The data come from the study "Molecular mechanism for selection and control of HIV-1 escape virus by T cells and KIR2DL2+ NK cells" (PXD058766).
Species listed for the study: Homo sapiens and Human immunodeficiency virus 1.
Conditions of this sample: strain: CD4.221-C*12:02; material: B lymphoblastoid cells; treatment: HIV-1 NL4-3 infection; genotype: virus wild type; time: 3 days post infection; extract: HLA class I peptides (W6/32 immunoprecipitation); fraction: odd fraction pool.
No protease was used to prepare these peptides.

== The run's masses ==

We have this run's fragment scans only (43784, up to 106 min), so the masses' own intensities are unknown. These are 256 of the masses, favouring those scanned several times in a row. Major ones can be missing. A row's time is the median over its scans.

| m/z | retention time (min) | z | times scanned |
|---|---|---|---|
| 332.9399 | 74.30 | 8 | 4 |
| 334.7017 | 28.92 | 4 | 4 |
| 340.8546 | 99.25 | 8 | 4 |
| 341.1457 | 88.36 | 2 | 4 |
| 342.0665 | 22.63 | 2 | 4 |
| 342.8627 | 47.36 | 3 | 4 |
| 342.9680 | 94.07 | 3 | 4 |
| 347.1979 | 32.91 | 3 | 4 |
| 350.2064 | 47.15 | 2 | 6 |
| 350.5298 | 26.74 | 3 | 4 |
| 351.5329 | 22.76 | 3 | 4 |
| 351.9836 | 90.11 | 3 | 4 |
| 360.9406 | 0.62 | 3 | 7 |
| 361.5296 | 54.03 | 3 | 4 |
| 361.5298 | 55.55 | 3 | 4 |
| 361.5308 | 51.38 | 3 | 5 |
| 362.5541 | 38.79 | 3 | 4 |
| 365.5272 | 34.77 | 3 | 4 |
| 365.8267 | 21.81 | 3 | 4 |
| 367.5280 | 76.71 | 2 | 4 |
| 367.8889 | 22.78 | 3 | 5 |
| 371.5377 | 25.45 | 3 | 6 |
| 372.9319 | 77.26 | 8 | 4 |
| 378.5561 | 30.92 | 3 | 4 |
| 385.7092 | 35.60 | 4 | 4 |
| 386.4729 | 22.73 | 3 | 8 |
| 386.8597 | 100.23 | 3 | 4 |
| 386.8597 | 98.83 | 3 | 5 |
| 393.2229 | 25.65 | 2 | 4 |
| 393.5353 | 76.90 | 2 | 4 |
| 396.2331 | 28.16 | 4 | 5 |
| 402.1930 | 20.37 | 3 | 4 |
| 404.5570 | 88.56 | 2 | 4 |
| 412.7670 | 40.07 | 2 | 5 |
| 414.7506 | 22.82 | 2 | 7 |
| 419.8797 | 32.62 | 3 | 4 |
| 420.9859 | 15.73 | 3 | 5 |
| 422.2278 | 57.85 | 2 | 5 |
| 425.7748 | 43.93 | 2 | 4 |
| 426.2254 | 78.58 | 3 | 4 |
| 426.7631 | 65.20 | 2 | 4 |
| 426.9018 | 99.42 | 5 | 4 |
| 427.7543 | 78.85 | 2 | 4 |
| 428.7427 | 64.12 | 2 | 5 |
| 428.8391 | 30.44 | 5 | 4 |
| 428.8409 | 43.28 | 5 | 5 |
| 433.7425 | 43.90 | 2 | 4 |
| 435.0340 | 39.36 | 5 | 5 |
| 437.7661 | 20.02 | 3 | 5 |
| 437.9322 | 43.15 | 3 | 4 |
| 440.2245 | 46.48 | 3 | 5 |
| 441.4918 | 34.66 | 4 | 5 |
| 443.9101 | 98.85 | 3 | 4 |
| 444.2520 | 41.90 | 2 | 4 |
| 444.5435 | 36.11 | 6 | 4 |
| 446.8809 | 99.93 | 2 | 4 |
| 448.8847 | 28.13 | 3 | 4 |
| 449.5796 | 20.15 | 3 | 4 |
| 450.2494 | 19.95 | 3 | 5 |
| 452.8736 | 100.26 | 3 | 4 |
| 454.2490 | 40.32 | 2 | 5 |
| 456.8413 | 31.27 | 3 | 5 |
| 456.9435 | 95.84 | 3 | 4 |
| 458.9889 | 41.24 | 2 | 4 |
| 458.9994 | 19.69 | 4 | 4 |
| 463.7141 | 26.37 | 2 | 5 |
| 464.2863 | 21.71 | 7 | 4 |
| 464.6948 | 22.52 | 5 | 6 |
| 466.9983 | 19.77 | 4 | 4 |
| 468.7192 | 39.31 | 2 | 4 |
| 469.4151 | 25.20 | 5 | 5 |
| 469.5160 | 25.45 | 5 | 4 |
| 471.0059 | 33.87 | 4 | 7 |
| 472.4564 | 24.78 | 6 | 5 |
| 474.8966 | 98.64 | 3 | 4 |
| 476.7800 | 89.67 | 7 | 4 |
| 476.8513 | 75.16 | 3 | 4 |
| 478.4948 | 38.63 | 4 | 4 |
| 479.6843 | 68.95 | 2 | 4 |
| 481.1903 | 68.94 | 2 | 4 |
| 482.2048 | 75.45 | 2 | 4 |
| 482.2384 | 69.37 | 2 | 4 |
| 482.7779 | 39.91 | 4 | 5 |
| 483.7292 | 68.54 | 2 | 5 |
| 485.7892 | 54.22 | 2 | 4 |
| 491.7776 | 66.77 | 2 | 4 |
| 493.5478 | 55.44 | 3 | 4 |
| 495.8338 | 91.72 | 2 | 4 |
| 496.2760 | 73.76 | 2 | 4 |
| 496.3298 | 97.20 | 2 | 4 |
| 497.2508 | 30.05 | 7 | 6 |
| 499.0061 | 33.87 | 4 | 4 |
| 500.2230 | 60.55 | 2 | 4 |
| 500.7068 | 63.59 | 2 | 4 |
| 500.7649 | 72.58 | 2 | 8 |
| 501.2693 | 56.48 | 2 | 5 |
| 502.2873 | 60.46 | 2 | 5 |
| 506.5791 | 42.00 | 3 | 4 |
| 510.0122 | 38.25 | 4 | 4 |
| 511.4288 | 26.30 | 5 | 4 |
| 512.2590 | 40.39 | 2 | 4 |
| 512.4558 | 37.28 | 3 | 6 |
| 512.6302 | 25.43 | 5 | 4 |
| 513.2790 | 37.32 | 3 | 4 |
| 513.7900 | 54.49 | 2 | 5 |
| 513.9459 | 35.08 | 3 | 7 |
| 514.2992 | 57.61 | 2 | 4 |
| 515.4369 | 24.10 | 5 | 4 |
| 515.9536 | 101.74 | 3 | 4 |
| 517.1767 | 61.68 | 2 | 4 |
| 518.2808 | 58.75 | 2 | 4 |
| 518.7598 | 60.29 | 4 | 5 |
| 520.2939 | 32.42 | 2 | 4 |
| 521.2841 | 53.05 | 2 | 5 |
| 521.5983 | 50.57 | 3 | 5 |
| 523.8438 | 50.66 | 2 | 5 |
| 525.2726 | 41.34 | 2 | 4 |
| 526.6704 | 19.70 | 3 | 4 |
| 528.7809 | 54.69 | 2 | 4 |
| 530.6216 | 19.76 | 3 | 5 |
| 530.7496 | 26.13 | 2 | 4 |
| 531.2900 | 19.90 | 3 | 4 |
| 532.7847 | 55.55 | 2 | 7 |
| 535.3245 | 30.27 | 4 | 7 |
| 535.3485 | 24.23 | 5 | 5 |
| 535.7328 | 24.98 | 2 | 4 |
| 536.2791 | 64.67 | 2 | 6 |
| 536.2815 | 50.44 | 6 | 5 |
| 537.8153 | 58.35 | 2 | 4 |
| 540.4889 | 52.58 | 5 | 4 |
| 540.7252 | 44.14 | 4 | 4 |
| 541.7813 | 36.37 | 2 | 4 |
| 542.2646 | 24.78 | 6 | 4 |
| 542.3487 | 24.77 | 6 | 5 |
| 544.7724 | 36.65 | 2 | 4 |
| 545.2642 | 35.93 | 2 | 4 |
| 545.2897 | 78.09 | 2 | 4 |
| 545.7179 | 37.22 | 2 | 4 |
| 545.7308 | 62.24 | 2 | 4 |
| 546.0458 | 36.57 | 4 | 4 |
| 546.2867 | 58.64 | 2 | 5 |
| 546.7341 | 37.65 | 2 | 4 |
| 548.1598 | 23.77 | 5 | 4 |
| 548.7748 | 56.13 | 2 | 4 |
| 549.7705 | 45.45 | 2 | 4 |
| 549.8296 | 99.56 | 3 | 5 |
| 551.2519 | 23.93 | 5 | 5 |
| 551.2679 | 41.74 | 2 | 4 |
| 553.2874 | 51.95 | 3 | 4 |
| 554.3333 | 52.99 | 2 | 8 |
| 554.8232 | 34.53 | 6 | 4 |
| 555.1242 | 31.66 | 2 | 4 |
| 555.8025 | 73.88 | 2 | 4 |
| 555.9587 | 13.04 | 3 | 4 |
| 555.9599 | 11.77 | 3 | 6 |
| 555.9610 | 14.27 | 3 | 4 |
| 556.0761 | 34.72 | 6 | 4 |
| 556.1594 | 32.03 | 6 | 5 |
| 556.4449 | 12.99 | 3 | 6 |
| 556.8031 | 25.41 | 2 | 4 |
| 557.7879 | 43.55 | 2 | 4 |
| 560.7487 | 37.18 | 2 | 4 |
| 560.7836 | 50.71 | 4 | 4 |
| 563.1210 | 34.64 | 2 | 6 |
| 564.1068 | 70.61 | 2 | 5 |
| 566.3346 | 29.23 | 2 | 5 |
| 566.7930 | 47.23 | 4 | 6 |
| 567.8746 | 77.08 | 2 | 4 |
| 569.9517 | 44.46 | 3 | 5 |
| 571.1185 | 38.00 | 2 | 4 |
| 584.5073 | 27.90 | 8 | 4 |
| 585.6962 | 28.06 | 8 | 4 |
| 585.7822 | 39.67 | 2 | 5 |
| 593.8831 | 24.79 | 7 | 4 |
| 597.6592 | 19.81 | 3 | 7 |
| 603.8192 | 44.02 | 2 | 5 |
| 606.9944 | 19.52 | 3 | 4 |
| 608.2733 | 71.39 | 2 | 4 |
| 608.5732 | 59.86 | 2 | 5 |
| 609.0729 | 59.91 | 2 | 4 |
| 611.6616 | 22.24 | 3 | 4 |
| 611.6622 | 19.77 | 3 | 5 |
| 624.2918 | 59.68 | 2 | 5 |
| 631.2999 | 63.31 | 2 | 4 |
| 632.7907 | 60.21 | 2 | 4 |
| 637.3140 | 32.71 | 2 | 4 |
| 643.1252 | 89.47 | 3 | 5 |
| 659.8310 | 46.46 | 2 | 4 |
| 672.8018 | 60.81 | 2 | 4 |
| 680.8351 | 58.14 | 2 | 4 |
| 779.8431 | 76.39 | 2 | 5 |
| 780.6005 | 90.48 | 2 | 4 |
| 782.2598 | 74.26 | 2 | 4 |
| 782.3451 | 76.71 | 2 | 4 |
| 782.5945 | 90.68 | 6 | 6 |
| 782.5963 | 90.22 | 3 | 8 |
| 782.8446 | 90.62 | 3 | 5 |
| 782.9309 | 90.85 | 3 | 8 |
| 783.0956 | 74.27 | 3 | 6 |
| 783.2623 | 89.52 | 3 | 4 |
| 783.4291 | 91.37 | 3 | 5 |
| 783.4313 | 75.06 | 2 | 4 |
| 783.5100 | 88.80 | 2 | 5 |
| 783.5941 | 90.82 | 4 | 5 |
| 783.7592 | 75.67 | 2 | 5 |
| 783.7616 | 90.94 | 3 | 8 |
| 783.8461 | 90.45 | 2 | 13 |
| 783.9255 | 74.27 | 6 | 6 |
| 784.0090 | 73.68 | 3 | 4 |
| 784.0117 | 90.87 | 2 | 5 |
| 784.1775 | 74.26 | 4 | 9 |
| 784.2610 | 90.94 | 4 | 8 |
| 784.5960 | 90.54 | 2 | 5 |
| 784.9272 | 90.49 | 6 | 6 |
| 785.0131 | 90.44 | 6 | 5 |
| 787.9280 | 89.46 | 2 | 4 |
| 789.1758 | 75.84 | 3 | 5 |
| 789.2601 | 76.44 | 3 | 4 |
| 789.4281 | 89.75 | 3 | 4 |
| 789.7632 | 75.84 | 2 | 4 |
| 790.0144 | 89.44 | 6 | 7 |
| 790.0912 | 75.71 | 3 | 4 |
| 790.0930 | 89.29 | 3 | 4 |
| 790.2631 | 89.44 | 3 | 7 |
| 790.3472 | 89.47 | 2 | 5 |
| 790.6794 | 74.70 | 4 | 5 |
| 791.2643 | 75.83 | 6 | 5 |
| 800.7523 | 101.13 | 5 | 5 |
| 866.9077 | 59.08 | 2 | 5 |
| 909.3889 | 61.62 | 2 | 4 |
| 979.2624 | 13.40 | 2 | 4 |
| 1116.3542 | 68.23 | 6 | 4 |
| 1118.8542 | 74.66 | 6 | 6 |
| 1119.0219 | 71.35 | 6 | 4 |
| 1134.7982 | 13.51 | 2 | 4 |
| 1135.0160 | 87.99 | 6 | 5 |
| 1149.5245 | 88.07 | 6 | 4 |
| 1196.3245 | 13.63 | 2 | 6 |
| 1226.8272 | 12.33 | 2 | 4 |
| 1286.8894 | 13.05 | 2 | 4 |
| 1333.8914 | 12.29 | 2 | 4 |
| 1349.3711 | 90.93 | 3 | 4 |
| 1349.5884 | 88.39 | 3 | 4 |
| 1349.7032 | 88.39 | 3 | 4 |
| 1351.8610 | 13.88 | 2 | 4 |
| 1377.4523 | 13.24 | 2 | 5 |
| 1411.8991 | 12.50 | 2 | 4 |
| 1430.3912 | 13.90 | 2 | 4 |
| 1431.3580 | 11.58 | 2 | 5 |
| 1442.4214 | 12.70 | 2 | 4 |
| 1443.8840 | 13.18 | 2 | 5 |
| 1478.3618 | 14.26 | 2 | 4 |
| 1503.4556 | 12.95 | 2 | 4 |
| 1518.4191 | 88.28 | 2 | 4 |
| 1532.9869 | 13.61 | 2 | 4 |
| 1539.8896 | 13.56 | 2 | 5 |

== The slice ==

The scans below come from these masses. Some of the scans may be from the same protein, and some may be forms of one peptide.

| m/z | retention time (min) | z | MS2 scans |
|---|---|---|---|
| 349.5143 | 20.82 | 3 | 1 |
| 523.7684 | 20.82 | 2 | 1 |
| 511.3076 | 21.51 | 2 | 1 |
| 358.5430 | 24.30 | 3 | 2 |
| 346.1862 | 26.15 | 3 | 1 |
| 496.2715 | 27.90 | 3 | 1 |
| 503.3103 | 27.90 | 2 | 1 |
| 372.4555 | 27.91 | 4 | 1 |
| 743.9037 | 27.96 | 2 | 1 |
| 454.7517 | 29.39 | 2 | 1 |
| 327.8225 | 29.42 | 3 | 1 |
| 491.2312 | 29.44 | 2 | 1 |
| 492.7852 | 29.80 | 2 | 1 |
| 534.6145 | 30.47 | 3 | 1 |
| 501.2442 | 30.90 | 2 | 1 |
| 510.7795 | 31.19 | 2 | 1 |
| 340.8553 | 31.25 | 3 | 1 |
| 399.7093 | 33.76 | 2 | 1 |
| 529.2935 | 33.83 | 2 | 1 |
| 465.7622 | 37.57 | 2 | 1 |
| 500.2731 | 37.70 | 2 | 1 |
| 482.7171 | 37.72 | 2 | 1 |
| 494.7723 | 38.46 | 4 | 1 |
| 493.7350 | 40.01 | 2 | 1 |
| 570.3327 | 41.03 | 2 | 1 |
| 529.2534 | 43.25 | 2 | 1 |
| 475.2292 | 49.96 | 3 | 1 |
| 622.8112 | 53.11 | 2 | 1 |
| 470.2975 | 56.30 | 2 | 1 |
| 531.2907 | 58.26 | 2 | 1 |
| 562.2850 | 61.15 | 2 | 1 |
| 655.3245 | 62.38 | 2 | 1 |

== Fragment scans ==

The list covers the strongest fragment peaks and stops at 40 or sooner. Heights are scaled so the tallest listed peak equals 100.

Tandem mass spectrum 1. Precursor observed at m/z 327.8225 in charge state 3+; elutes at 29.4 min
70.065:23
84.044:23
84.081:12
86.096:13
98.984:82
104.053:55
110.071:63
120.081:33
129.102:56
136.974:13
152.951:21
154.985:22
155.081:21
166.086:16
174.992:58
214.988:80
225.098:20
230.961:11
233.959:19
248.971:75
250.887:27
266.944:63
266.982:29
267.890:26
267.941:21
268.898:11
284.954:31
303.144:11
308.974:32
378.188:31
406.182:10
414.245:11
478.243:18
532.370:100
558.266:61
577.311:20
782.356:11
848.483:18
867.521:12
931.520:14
Peptide: QASHPSAHF [near certain]
Protein: Dr1-associated corepressor (DRAP1, Q14919)
Fragment assignments:
70.065,imm. P
84.044,imm. Q-NH3
110.071,imm. H
120.081,imm. F
166.086,y1
303.144,y2
406.182,b4-H2O
558.266,y5
782.356,y7

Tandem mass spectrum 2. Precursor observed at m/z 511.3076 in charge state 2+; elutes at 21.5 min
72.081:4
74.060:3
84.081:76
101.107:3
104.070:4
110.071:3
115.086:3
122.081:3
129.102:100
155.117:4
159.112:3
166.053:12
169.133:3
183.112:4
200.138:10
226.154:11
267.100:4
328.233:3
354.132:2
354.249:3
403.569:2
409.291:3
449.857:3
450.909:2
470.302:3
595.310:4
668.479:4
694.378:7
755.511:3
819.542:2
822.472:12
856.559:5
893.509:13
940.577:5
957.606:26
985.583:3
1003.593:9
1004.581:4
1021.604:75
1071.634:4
Peptide: KAKVKISTM(+15.99) [near certain]
Protein: Sodium channel and clathrin linker 1 (SCLT1, Q96NL6)
Fragment assignments:
72.081,imm. V
74.060,imm. T
84.081,imm. K-NH3
101.107,a1
166.053,y1
183.112,b2-NH3
200.138,b2
267.100,y2
328.233,b3
354.132,y3
409.291,b4-H2O
595.310,y5
668.479,b6
694.378,y6
755.511,b7
822.472,y7
856.559,b8
893.509,y8
1021.604,parent

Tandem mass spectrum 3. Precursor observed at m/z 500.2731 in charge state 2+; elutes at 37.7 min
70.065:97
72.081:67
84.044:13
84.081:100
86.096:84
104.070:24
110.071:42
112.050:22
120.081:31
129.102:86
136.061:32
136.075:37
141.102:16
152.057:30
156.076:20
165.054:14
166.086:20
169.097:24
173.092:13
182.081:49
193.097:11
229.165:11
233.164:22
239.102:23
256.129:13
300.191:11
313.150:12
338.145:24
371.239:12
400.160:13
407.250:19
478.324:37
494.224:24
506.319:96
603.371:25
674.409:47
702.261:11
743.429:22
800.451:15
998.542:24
Peptide: RIHVPASGY [near certain]
Protein: Zinc finger protein 592 (ZNF592, Q92610)
Fragment assignments:
70.065,imm. P
72.081,imm. V
86.096,imm. L/I
110.071,imm. H
136.075,imm. Y
141.102,PA-CO internal
169.097,PA internal
182.081,y1
239.102,y2
256.129,PAS internal
313.150,PASG internal
407.250,b3
478.324,a4
494.224,y5
506.319,b4
603.371,b5
674.409,b6
743.429,b7-H2O
800.451,b8-H2O

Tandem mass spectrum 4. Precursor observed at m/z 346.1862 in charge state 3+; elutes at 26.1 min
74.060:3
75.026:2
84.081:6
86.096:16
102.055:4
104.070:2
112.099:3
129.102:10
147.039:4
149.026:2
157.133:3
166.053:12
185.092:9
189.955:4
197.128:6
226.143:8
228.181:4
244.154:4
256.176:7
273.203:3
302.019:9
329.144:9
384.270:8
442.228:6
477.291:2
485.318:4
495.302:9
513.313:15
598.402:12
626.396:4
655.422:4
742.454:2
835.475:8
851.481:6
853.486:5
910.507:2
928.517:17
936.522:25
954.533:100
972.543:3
Peptide: RVKEIGSTM(+15.99) [near certain]
Protein: Histone deacetylase complex subunit SAP18 (SAP18, O00422)
Fragment assignments:
74.060,imm. T
84.081,imm. K-NH3
86.096,imm. L/I
102.055,imm. E
166.053,y1
228.181,a2
256.176,b2
384.270,b3
485.318,a4
495.302,b4-H2O
513.313,b4
598.402,a5
626.396,b5
853.486,b8-H2O

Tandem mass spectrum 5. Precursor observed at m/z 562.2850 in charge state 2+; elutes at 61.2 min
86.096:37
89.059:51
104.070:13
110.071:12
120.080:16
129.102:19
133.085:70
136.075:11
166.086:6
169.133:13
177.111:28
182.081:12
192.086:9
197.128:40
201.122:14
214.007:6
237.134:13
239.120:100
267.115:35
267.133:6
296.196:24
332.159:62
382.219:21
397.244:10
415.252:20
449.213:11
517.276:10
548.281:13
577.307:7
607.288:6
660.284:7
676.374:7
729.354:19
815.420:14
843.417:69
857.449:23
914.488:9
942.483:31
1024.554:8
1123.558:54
Peptide: no peptide assigned

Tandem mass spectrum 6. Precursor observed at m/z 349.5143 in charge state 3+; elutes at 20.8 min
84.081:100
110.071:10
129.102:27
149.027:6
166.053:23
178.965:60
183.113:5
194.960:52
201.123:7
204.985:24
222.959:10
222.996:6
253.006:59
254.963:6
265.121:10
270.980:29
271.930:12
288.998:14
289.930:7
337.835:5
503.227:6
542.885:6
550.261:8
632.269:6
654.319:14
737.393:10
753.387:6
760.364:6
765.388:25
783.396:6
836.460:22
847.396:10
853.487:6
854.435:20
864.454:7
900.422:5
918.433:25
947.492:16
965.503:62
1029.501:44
Peptide: KASKETHVM(+15.99) [near certain]
Protein: Proteasome activator complex subunit 2 (PSME2, Q9UL46)
Fragment assignments:
84.081,imm. K-NH3
110.071,imm. H
166.053,y1
183.113,b2-NH3
201.123,y2-CH4SO
265.121,y2
503.227,y4
632.269,y5
760.364,y6
765.388,b7-NH3
783.396,y7-CH4SO
847.396,y7
854.435,y8-CH4SO
864.454,b8-NH3
900.422,y8-H2O
918.433,y8

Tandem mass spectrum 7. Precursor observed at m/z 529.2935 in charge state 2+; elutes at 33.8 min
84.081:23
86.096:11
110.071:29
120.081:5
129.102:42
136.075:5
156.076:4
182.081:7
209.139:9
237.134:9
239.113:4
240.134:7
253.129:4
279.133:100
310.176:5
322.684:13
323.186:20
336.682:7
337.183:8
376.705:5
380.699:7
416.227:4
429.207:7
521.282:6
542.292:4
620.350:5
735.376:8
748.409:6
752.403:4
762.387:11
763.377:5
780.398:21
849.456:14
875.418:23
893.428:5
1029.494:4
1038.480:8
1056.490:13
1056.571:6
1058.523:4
Peptide: HVNGIVQKY [near certain]
Protein: Erythroid differentiation-related factor 1 (EDRF1, Q3B7T1)
Fragment assignments:
84.081,imm. K-NH3
86.096,imm. L/I
110.071,imm. H
136.075,imm. Y
182.081,y1
209.139,a2
237.134,b2
310.176,y2
323.186,a3
521.282,b5
620.350,b6
748.409,b7

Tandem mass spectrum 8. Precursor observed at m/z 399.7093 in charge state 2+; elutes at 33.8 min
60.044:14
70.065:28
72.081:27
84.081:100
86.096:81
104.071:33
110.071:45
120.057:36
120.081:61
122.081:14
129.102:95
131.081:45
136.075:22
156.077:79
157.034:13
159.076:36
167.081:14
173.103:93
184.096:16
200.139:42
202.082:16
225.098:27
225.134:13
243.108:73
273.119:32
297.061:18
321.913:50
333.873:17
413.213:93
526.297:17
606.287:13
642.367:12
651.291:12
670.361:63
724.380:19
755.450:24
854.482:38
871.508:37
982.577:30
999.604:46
Peptide: ASNIGISH [very likely]
Protein: Histone acetyltransferase KAT6B (KAT6B, Q8WYB5)
Fragment assignments:
60.044,imm. S
86.096,imm. L/I
110.071,imm. H
131.081,a2
156.077,y1
159.076,b2
225.098,y2-H2O
243.108,y2
273.119,b3
413.213,y4
526.297,y5

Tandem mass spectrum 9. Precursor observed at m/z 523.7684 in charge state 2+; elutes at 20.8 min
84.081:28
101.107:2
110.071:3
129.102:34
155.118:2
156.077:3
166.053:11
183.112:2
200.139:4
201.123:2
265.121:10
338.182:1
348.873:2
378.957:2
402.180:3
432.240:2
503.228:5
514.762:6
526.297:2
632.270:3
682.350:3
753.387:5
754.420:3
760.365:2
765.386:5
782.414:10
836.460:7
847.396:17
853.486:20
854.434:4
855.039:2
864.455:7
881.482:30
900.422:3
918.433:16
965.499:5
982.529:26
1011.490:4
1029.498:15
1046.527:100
Same neutral mass as scan 6, in a different charge state and at about the same time. The peaks in common include that scan's y1, y2, y4, y5, y6, y7 and y8.
Peptide: KASKETHVM(+15.99) [near certain]
Protein: Proteasome activator complex subunit 2 (PSME2, Q9UL46)
Fragment assignments:
84.081,imm. K-NH3
101.107,a1
110.071,imm. H
166.053,y1
183.112,b2-NH3
200.139,b2
201.123,y2-CH4SO
265.121,y2
338.182,y3-CH4SO
402.180,y3
432.240,b8-H2O++
503.228,y4
514.762,parent-H2O++
526.297,b5-H2O
632.270,y5
754.420,a7
760.365,y6
765.386,b7-NH3
782.414,b7
847.396,y7
853.486,a8
854.434,y8-CH4SO
864.455,b8-NH3
881.482,b8
900.422,y8-H2O
918.433,y8
1046.527,parent

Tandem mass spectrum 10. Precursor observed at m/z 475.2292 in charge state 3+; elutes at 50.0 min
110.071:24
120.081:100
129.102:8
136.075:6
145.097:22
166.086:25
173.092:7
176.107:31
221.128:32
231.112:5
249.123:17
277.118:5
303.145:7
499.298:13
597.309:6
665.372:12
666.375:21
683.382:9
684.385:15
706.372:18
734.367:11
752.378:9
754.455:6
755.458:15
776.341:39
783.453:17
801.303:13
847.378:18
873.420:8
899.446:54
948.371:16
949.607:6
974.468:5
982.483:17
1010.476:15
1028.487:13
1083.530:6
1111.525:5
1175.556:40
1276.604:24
Peptide: FTFEPRGQTGHF [near certain]
Protein: E3 ubiquitin-protein ligase RNF10 (RNF10, Q8N5U6)
Fragment assignments:
110.071,imm. H
120.081,imm. F
166.086,y1
221.128,a2
231.112,y4++
249.123,b2
277.118,FE internal
303.145,y2
597.309,PRGQTG internal
899.446,y8
1010.476,y9-H2O
1028.487,y9
1175.556,y10
1276.604,y11

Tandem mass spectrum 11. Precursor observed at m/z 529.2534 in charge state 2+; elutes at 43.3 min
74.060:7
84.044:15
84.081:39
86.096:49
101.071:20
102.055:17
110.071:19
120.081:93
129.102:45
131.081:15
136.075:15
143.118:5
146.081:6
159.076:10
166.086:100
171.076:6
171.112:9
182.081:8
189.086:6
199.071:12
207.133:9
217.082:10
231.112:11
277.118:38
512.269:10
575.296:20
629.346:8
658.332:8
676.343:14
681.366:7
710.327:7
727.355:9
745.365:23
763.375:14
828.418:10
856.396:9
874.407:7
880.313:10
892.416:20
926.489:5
Peptide: SARLM(+15.99)TSEF [near certain]
Protein: Microtubule-associated protein 9 (MAP9, Q49MG5)
Fragment assignments:
74.060,imm. T
84.044,imm. E-H2O
86.096,imm. L/I
102.055,imm. E
120.081,imm. F
131.081,a2
159.076,b2
166.086,y1
171.076,TS-H2O internal
189.086,TS internal
199.071,SE-H2O internal
217.082,SE internal
277.118,y2-H2O
575.296,b5
658.332,b6-H2O
676.343,b6
745.365,b7-H2O
763.375,b7
828.418,b8-CH4SO
874.407,b8-H2O
892.416,b8

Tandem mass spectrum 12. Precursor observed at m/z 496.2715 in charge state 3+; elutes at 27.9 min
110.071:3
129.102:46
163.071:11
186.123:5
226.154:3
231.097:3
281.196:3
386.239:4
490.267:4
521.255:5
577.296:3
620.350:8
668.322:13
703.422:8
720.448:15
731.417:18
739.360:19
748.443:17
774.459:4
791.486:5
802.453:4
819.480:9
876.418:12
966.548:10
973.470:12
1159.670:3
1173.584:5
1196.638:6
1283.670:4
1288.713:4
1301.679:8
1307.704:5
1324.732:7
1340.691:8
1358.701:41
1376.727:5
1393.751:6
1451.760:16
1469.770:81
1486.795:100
Peptide: KGKLSPHAFKTESG [near certain]
Protein: Trans-Golgi network integral membrane protein 2 (TGOLN2, O43493)
Fragment assignments:
110.071,imm. H
163.071,y2
186.123,b2
231.097,TE internal
386.239,GKLS internal
490.267,parent-H2O+++
521.255,y5
668.322,y6
720.448,a7
731.417,b7-NH3
739.360,y7
748.443,b7
791.486,a8
802.453,b8-NH3
819.480,b8
876.418,y8
966.548,b9
973.470,y9
1173.584,y11
1283.670,y12-H2O
1301.679,y12
1307.704,b12-NH3
1324.732,b12
1340.691,y13-H2O
1358.701,y13
1393.751,b13-H2O
1486.795,parent

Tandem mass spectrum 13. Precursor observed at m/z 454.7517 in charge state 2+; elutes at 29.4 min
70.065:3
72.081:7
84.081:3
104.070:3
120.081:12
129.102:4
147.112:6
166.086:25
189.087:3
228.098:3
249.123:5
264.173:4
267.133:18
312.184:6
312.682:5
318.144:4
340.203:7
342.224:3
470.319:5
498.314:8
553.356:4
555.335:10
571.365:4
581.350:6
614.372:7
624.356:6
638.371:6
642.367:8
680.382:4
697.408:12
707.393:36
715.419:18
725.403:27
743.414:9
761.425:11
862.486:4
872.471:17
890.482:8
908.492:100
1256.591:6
Peptide: RGKGVGSTF [toss-up] or KRGKGDTF [toss-up]
More than one peptide fits the precursor and some of the fragments.
Protein: PHD and RING finger domain-containing protein 1 (PHRF1, Q9P1Y6), if the peptide is right
Fragment assignments for the first candidate:
72.081,imm. V
84.081,imm. K-NH3
120.081,imm. F
166.086,y1
249.123,y2-H2O
267.133,y2
312.682,b7-H2O++
342.224,b3
470.319,a5
498.314,b5
555.335,b6
614.372,a7
624.356,b7-H2O
642.367,b7
715.419,a8
725.403,b8-H2O
743.414,b8
908.492,parent

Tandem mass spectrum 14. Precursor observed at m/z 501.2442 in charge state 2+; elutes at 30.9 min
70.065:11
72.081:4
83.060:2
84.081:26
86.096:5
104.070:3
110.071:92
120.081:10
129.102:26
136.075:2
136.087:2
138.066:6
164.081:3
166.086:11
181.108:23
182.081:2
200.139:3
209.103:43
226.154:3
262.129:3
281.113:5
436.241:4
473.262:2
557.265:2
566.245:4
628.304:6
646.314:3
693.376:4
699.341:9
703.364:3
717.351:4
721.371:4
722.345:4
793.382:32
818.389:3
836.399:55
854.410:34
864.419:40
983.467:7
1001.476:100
Peptide: HAARPSTDF [near certain]
Protein: Zinc finger MIZ domain-containing protein 2 (ZMIZ2, Q8NF64)
Fragment assignments:
70.065,imm. P
110.071,imm. H
120.081,imm. F
166.086,y1
181.108,a2
209.103,b2
262.129,b3-H2O
281.113,y2
436.241,b4
566.245,y5
693.376,a7
703.364,b7-H2O
721.371,b7
722.345,y6
793.382,y7
818.389,b8-H2O
836.399,b8
864.419,y8
1001.476,parent

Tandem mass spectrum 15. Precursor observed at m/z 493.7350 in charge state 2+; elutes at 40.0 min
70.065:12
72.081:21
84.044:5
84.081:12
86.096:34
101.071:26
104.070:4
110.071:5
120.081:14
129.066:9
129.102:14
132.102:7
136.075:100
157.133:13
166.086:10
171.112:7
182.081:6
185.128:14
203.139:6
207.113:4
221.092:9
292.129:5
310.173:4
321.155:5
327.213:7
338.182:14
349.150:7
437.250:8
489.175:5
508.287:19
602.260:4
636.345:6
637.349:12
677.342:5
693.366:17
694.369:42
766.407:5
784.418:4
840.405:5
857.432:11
Peptide: LAAELGM(+15.99)EH [very likely]
Protein: Phenylalanine--tRNA ligase alpha subunit (FARSA, Q9Y285)
Fragment assignments:
84.044,imm. E-H2O
86.096,imm. L/I
110.071,imm. H
157.133,a2
185.128,b2
489.175,y4
602.260,y5
Likely co-fragmented peptide: GAYGQAVRY [z=2] - b2 129.066, y1 182.081, b3 292.129, y2 338.182, b4 349.150, y3 437.250, y4 508.287, y5 636.345, y6 693.366

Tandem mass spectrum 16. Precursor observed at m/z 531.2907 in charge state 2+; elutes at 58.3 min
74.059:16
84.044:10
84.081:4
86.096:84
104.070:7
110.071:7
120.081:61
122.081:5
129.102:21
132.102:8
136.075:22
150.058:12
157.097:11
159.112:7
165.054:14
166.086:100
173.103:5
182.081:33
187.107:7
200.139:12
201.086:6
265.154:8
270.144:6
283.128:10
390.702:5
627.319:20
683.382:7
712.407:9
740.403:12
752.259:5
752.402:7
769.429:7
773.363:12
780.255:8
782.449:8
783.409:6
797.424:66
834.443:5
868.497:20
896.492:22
Peptide: NIRNEIGVF [near certain]
Protein: Erythroid differentiation-related factor 1 (EDRF1, Q3B7T1)
Fragment assignments:
84.044,imm. E-H2O
86.096,imm. L/I
120.081,imm. F
129.102,GV-CO internal
157.097,GV internal
166.086,y1
200.139,a2
265.154,y2
390.702,b7-NH3++
627.319,b5
712.407,a6
740.403,b6
769.429,a7
797.424,b7
834.443,y7
868.497,a8
896.492,b8

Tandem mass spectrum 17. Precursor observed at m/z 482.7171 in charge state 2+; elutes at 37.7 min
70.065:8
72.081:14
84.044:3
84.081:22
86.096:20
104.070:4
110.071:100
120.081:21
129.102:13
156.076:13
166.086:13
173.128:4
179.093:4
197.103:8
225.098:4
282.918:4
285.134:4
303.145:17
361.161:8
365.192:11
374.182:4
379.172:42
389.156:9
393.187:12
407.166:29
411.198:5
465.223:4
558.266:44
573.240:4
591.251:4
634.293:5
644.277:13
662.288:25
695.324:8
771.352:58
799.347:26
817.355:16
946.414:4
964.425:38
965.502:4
Compared with scan 1, the neutral mass is about 17.03 Da lighter. Recurring here: that scan's y1, y2 and y5.
Peptide: (-17.03)-QASHPSAHF [near certain]
Protein: Dr1-associated corepressor (DRAP1, Q14919)
Fragment assignments:
70.065,imm. P
84.044,a1
110.071,imm. H
120.081,imm. F
166.086,y1
197.103,SH-CO internal
225.098,SH internal
285.134,y2-H2O
303.145,y2
374.182,y3
379.172,a4
389.156,b4-H2O
393.187,ASHP internal
407.166,b4
558.266,y5
573.240,b6-H2O
591.251,b6
634.293,a7
644.277,b7-H2O
662.288,b7
695.324,y6
771.352,a8
799.347,b8
964.425,parent

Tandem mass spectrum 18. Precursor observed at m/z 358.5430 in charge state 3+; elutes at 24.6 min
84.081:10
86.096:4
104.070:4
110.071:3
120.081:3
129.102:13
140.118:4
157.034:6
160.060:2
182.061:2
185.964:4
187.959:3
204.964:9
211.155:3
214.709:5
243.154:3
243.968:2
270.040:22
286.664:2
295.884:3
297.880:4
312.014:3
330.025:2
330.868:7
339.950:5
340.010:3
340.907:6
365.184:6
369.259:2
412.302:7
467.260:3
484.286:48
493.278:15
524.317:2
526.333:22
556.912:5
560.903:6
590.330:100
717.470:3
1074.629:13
Peptide: RVIDPKKAM(+15.99) [near certain]
Protein: Heterogeneous nuclear ribonucleoprotein A/B (HNRNPAB, Q99729)
Fragment assignments:
84.081,imm. K-NH3
86.096,imm. L/I
120.081,b2-NH3++
365.184,y3
369.259,b3
467.260,b4-NH3
484.286,b4
493.278,y4
526.333,y5-CH4SO
590.330,y5

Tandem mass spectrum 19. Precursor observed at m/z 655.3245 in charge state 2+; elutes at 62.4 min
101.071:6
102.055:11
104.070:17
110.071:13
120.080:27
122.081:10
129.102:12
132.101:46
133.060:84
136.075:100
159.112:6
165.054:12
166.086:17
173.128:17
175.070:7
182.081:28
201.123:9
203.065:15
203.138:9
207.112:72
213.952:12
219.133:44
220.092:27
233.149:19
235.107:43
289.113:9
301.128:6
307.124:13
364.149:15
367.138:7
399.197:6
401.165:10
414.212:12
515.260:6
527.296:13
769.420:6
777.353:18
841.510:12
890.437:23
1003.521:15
Peptide: YAELYHIISSN [near certain]
Protein: Proteasome activator complex subunit 2 (PSME2, Q9UL46)
Fragment assignments:
102.055,imm. E
110.071,imm. H
133.060,y1
136.075,imm. Y
173.128,IS-CO internal
175.070,SS internal
201.123,IS internal
203.065,y2-NH3
207.112,a2
220.092,y2
235.107,b2
289.113,y3-H2O
301.128,YH internal
307.124,y3
364.149,b3
414.212,LYH internal
527.296,LYHI internal
777.353,b6
890.437,b7
1003.521,b8

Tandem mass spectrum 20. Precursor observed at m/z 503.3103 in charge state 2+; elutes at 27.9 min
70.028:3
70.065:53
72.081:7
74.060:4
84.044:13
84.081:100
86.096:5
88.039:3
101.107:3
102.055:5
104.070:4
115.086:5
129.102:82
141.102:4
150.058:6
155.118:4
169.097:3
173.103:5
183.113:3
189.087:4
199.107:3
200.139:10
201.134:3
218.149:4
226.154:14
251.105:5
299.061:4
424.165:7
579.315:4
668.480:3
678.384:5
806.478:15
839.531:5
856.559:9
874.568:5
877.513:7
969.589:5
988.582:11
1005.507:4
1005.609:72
Against scan 2, the neutral mass is about 15.99 Da lighter. The peaks in common include that scan's b2, b6 and b8. Shifted by that mass: scan 2's y1 to 150.058, y2 to 251.105, y5 to 579.315, y6 to 678.384, y7 to 806.478.
Peptide: KAKVKISTM [near certain]
Protein: Sodium channel and clathrin linker 1 (SCLT1, Q96NL6)
Fragment assignments:
72.081,imm. V
74.060,imm. T
84.081,imm. K-NH3
86.096,imm. L/I
101.107,a1
150.058,y1
183.113,b2-NH3
200.139,b2
251.105,y2
579.315,y5
668.480,b6
678.384,y6
806.478,y7
839.531,b8-NH3
856.559,b8
877.513,y8
1005.609,parent

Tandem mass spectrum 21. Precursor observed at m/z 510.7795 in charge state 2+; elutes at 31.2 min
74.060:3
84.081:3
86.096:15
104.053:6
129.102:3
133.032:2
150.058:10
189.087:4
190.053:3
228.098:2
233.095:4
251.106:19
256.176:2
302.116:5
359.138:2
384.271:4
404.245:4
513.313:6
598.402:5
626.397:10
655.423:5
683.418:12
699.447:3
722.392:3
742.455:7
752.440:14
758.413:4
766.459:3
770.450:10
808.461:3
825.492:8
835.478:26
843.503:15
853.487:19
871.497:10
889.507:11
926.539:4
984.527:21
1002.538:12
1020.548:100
Compared with scan 4, the neutral mass is about 15.99 Da lighter. Shared peaks include that scan's b2, b3, b4 and b5. Moved by the same mass: scan 4's y1 to 150.058.
Peptide: RVKEIGSTM [near certain]
Protein: Histone deacetylase complex subunit SAP18 (SAP18, O00422)
Fragment assignments:
74.060,imm. T
84.081,imm. K-NH3
86.096,imm. L/I
104.053,imm. M
150.058,y1
233.095,y2-H2O
251.106,y2
256.176,b2
384.271,b3
513.313,b4
598.402,a5
626.397,b5
655.423,a6
683.418,b6
742.455,a7
752.440,b7-H2O
770.450,b7
843.503,a8
853.487,b8-H2O
871.497,b8
1020.548,parent

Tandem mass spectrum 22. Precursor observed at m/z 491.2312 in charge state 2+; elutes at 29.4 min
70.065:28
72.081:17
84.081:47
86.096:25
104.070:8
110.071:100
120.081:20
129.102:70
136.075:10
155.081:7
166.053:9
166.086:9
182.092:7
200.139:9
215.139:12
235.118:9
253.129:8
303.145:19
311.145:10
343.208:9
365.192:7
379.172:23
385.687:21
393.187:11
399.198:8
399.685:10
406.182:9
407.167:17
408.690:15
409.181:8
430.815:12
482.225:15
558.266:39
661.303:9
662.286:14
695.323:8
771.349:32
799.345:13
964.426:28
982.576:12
Same neutral mass as scan 1, in a different charge state and at about the same time. Shared peaks include that scan's y1, y2 and y5.
Peptide: QASHPSAHF [near certain]
Protein: Dr1-associated corepressor (DRAP1, Q14919)
Fragment assignments:
70.065,imm. P
110.071,imm. H
120.081,imm. F
166.086,y1
182.092,b2-H2O
235.118,HP internal
303.145,y2
393.187,ASHP internal
399.685,b8-H2O++
406.182,b4-H2O
407.167,b4-NH3
408.690,b8++
409.181,SHPS internal
482.225,parent-H2O++
558.266,y5
661.303,b7-H2O
662.286,b7-NH3
695.323,y6
799.345,b8-NH3

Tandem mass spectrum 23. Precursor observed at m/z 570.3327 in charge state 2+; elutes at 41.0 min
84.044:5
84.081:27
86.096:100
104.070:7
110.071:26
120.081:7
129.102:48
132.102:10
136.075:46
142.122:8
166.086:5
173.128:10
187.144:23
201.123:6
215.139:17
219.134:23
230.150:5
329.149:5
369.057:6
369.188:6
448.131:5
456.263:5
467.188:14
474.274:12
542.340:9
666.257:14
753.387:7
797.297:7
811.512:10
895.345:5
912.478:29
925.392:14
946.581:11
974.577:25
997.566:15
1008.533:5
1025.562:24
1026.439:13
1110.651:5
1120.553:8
Peptide: KARKLDVYF [very likely]
Protein: Sec1 family domain-containing protein 1 (SCFD1, Q8WVM8)
Fragment assignments:
84.081,imm. K-NH3
86.096,imm. L/I
120.081,imm. F
136.075,imm. Y
166.086,y1
329.149,y2
811.512,b7
946.581,a8
974.577,b8

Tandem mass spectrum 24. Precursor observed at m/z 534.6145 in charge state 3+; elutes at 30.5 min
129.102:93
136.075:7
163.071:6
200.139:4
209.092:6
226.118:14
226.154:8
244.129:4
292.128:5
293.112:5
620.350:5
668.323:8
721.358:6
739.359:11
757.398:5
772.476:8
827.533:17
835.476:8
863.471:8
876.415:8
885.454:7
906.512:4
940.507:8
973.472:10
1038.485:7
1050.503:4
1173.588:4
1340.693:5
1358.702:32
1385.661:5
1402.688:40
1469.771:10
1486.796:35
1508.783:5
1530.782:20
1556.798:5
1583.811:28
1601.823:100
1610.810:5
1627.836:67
Relative to scan 12, the neutral mass is about 115.03 Da heavier. Recurring here: that scan's y2, y6, y7, y8, y9, y11 and y13. Shifted by that mass: that scan's b7 to 863.471 (b8 here).
Peptide: DKGKLSPHAFKTESG [near certain]
Protein: Trans-Golgi network integral membrane protein 2 (TGOLN2, O43493)
Fragment assignments:
163.071,y2
226.118,b2-H2O
244.129,b2
668.323,y6
739.359,y7
835.476,a8
863.471,b8
876.415,y8
973.472,y9
1173.588,y11
1340.693,y13-H2O
1358.702,y13
1469.771,y14-NH3
1486.796,y14
1508.783,b14-H2O
1601.823,parent

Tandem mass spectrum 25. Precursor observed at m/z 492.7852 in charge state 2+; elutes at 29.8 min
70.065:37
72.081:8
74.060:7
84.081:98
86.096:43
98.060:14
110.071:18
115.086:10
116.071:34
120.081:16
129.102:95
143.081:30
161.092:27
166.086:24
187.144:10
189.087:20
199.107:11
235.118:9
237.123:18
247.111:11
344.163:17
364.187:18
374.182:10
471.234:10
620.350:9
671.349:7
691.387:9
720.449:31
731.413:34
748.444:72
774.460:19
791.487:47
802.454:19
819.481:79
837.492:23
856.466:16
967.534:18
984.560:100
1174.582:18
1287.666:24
Relative to scan 12, the neutral mass is about 502.24 Da lighter. The peaks in common include that scan's b7 and b8. Shifted by that mass: that scan's y6 to 166.086 (y1 here), y7 to 237.123 (y2 here), y8 to 374.182 (y3 here), y9 to 471.234 (y4 here), y11 to 671.349 (y6 here).
Peptide: KGKLSPHAF [near certain]
Protein: Trans-Golgi network integral membrane protein 2 (TGOLN2, O43493)
Fragment assignments:
70.065,imm. P
84.081,imm. K-NH3
86.096,imm. L/I
110.071,imm. H
120.081,imm. F
166.086,y1
237.123,y2
374.182,y3
471.234,y4
671.349,y6
720.449,a7
731.413,b7-NH3
748.444,b7
791.487,a8
802.454,b8-NH3
819.481,b8
856.466,y8
984.560,parent

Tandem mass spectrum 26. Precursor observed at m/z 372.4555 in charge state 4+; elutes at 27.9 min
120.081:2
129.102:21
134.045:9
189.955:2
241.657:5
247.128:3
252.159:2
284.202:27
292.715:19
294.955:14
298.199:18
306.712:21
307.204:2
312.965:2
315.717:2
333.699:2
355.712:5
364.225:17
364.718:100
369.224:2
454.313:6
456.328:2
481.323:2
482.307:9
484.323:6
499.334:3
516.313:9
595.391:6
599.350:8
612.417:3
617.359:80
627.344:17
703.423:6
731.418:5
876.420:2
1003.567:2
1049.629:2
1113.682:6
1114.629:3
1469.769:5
Peptide: KGKLSPHAFKTESG [toss-up]
Protein: Trans-Golgi network integral membrane protein 2 (TGOLN2, O43493), if the peptide is right
Fragment assignments:
120.081,imm. F
731.418,b7-NH3
876.420,y8

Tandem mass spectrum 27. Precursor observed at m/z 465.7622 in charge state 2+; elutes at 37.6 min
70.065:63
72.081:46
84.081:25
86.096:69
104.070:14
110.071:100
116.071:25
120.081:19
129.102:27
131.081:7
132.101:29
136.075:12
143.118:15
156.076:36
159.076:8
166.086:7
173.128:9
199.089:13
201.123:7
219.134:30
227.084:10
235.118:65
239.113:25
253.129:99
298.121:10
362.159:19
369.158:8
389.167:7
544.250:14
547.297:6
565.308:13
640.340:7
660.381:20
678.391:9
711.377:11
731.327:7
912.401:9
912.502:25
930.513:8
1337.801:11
Peptide: HTAVVGIPH [very likely]
Protein: Protein phosphatase 1B (PPM1B, O75688)
Fragment assignments:
70.065,imm. P
72.081,imm. V
86.096,imm. L/I
110.071,imm. H
156.076,y1
235.118,y2-H2O
239.113,b2
253.129,y2
547.297,b6-H2O
565.308,b6
660.381,b7-H2O
678.391,b7
930.513,parent

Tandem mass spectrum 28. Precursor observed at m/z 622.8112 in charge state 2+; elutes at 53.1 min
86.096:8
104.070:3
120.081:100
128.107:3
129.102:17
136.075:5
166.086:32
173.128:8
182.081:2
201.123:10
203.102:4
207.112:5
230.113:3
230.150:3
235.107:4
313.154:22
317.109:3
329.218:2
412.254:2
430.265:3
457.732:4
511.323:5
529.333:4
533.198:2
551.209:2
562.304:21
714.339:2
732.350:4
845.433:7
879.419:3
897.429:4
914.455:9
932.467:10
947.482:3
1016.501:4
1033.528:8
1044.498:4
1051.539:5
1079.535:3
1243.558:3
Peptide: VTKTVSNDSFF [near certain]
Protein: Nucleosome assembly protein 1-like 1 (NAP1L1, P55209)
Fragment assignments:
120.081,imm. F
166.086,y1
173.128,a2
201.123,b2
207.112,SF-CO internal
230.150,TK internal
235.107,SF internal
313.154,y2
317.109,SND internal
329.218,b3
412.254,b4-H2O
430.265,b4
457.732,b9-H2O++
511.323,b5-H2O
529.333,b5
845.433,b8
914.455,b9-H2O
932.467,b9
1044.498,y9
1051.539,a10
1079.535,b10

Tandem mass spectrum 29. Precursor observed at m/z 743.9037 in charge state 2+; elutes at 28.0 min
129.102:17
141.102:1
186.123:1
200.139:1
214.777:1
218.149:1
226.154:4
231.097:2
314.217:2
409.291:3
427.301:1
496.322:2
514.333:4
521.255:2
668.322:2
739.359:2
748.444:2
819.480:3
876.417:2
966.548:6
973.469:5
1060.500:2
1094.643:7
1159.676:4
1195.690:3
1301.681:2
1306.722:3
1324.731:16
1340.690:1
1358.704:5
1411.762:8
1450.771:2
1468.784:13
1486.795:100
Same neutral mass as scan 12, at another charge and at about the same time. Recurring here: that scan's b12, y5, y6, y7, y8, y9, y12 and y13.
Peptide: KGKLSPHAFKTESG [near certain]
Protein: Trans-Golgi network integral membrane protein 2 (TGOLN2, O43493)
Fragment assignments:
186.123,b2
314.217,b3
409.291,b4-H2O
427.301,b4
496.322,b5-H2O
514.333,b5
521.255,y5
668.322,y6
739.359,y7
748.444,b7
819.480,b8
876.417,y8
966.548,b9
973.469,y9
1060.500,y10
1094.643,b10
1195.690,b11
1301.681,y12
1306.722,b12-H2O
1324.731,b12
1340.690,y13-H2O
1358.704,y13
1411.762,b13
1486.795,parent

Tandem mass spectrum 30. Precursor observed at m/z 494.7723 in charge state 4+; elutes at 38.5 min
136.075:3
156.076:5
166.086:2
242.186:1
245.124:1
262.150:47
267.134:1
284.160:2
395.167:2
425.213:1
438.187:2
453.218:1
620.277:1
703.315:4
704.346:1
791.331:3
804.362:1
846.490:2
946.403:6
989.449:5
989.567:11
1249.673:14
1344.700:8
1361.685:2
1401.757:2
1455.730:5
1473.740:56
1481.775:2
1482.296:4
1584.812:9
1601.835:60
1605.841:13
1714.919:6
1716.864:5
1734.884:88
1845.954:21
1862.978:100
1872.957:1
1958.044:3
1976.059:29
Peptide: IKENLESRRFQVVDSR [very likely]
Protein: 3-mercaptopyruvate sulfurtransferase (MPST, P25325)
Fragment assignments:
242.186,b2
245.124,y2-NH3
262.150,y2
1249.673,y10
1361.685,y11-NH3
1401.757,b11
1605.841,y13
1714.919,b14
1716.864,y14-H2O
1734.884,y14
1845.954,y15-NH3
1862.978,y15
1976.059,parent

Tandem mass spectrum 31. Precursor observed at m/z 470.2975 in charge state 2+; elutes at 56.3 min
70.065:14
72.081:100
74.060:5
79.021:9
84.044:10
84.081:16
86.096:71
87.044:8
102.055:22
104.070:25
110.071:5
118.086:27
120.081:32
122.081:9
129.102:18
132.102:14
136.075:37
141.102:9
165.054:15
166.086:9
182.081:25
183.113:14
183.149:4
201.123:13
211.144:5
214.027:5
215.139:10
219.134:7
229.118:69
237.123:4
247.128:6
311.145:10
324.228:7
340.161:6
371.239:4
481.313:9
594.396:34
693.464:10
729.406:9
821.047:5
Peptide: KAAPLIVEV [near certain]
Protein: Zinc finger protein 592 (ZNF592, Q92610)
Fragment assignments:
70.065,imm. P
72.081,imm. V
84.044,imm. E-H2O
84.081,imm. K-NH3
86.096,imm. L/I
102.055,imm. E
118.086,y1
183.113,b2-NH3
183.149,PL-CO internal
211.144,PL internal
229.118,y2-H2O
247.128,y2
324.228,PLI internal
481.313,b5
594.396,b6
693.464,b7

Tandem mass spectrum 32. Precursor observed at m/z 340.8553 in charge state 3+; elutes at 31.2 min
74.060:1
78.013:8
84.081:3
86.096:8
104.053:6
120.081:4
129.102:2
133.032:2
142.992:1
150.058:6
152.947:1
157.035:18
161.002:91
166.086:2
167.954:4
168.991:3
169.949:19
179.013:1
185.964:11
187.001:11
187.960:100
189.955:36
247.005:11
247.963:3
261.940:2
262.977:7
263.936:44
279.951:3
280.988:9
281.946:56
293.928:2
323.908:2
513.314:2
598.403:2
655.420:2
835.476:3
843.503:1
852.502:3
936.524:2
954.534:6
Peptide: RVKEIGSTM [very likely]
Protein: Histone deacetylase complex subunit SAP18 (SAP18, O00422)
Fragment assignments:
74.060,imm. T
84.081,imm. K-NH3
86.096,imm. L/I
104.053,imm. M
120.081,b2-NH3++
150.058,y1
513.314,b4

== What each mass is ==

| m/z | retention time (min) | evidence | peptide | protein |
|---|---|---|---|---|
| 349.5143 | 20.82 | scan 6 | KASKETHVM(+15.99) | PSME2 |
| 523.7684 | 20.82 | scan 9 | KASKETHVM(+15.99) | PSME2 |
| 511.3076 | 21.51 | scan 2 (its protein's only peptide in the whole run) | KAKVKISTM(+15.99) | SCLT1 (rests on one peptide) |
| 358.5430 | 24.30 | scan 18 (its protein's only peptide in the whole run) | RVIDPKKAM(+15.99) | HNRNPAB (rests on one peptide) |
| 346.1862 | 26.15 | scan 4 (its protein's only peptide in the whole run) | RVKEIGSTM(+15.99) | SAP18 (rests on one peptide) |
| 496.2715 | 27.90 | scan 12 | KGKLSPHAFKTESG | TGOLN2 |
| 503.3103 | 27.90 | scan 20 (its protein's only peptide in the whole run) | KAKVKISTM | SCLT1 (rests on one peptide) |
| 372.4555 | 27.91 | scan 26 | KGKLSPHAFKTESG (uncertain) | TGOLN2, if the peptide is right |
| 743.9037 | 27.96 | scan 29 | KGKLSPHAFKTESG | TGOLN2 |
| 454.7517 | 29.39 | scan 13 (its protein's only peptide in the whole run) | RGKGVGSTF (uncertain) | PHRF1, if the peptide is right (rests on one peptide) |
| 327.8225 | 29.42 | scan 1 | QASHPSAHF | DRAP1 |
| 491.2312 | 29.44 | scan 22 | QASHPSAHF | DRAP1 |
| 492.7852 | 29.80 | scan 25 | KGKLSPHAF | TGOLN2 |
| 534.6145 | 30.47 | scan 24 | DKGKLSPHAFKTESG | TGOLN2 |
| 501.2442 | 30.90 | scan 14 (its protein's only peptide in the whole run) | HAARPSTDF | ZMIZ2 (rests on one peptide) |
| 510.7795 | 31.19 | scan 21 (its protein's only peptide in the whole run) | RVKEIGSTM | SAP18 (rests on one peptide) |
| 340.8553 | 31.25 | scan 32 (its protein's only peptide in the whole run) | RVKEIGSTM | SAP18 (rests on one peptide) |
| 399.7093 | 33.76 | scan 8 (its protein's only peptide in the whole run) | ASNIGISH | KAT6B (rests on one peptide) |
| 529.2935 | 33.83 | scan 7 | HVNGIVQKY | EDRF1 |
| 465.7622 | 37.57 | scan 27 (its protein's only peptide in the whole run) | HTAVVGIPH | PPM1B (rests on one peptide) |
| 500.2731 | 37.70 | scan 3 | RIHVPASGY | ZNF592 |
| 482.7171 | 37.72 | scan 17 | (-17.03)-QASHPSAHF | DRAP1 |
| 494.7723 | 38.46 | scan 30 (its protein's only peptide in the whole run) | IKENLESRRFQVVDSR | MPST (rests on one peptide) |
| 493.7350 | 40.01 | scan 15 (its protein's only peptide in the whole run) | LAAELGM(+15.99)EH | FARSA (rests on one peptide) |
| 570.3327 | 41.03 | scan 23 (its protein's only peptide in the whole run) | KARKLDVYF | SCFD1 (rests on one peptide) |
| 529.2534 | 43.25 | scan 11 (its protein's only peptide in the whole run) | SARLM(+15.99)TSEF | MAP9 (rests on one peptide) |
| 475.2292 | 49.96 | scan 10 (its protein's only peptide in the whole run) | FTFEPRGQTGHF | RNF10 (rests on one peptide) |
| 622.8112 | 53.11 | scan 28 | VTKTVSNDSFF | NAP1L1 |
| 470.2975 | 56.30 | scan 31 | KAAPLIVEV | ZNF592 |
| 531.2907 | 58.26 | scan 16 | NIRNEIGVF | EDRF1 |
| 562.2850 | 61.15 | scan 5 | no label | - |
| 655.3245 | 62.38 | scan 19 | YAELYHIISSN | PSME2 |

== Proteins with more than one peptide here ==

- Scans 3 and 31: 2 peptides of Zinc finger protein 592 (ZNF592, Q92610). These scans cover residues 546-554 and 579-587 of its 1267 residues.
- Scans 6, 9 and 19: 2 peptides of Proteasome activator complex subunit 2 (PSME2, Q9UL46). These scans cover residues 177-185 and 213-223 of its 239 residues.
- Scans 7 and 16: 2 peptides of Erythroid differentiation-related factor 1 (EDRF1, Q3B7T1). These scans cover residues 370-378 and 842-850 of its 1238 residues.
- Scans 12, 24, 25 and 29: 3 peptides of Trans-Golgi network integral membrane protein 2 (TGOLN2, O43493). These scans cover residues 285-299 of its 437 residues. Scan 26 may belong here too.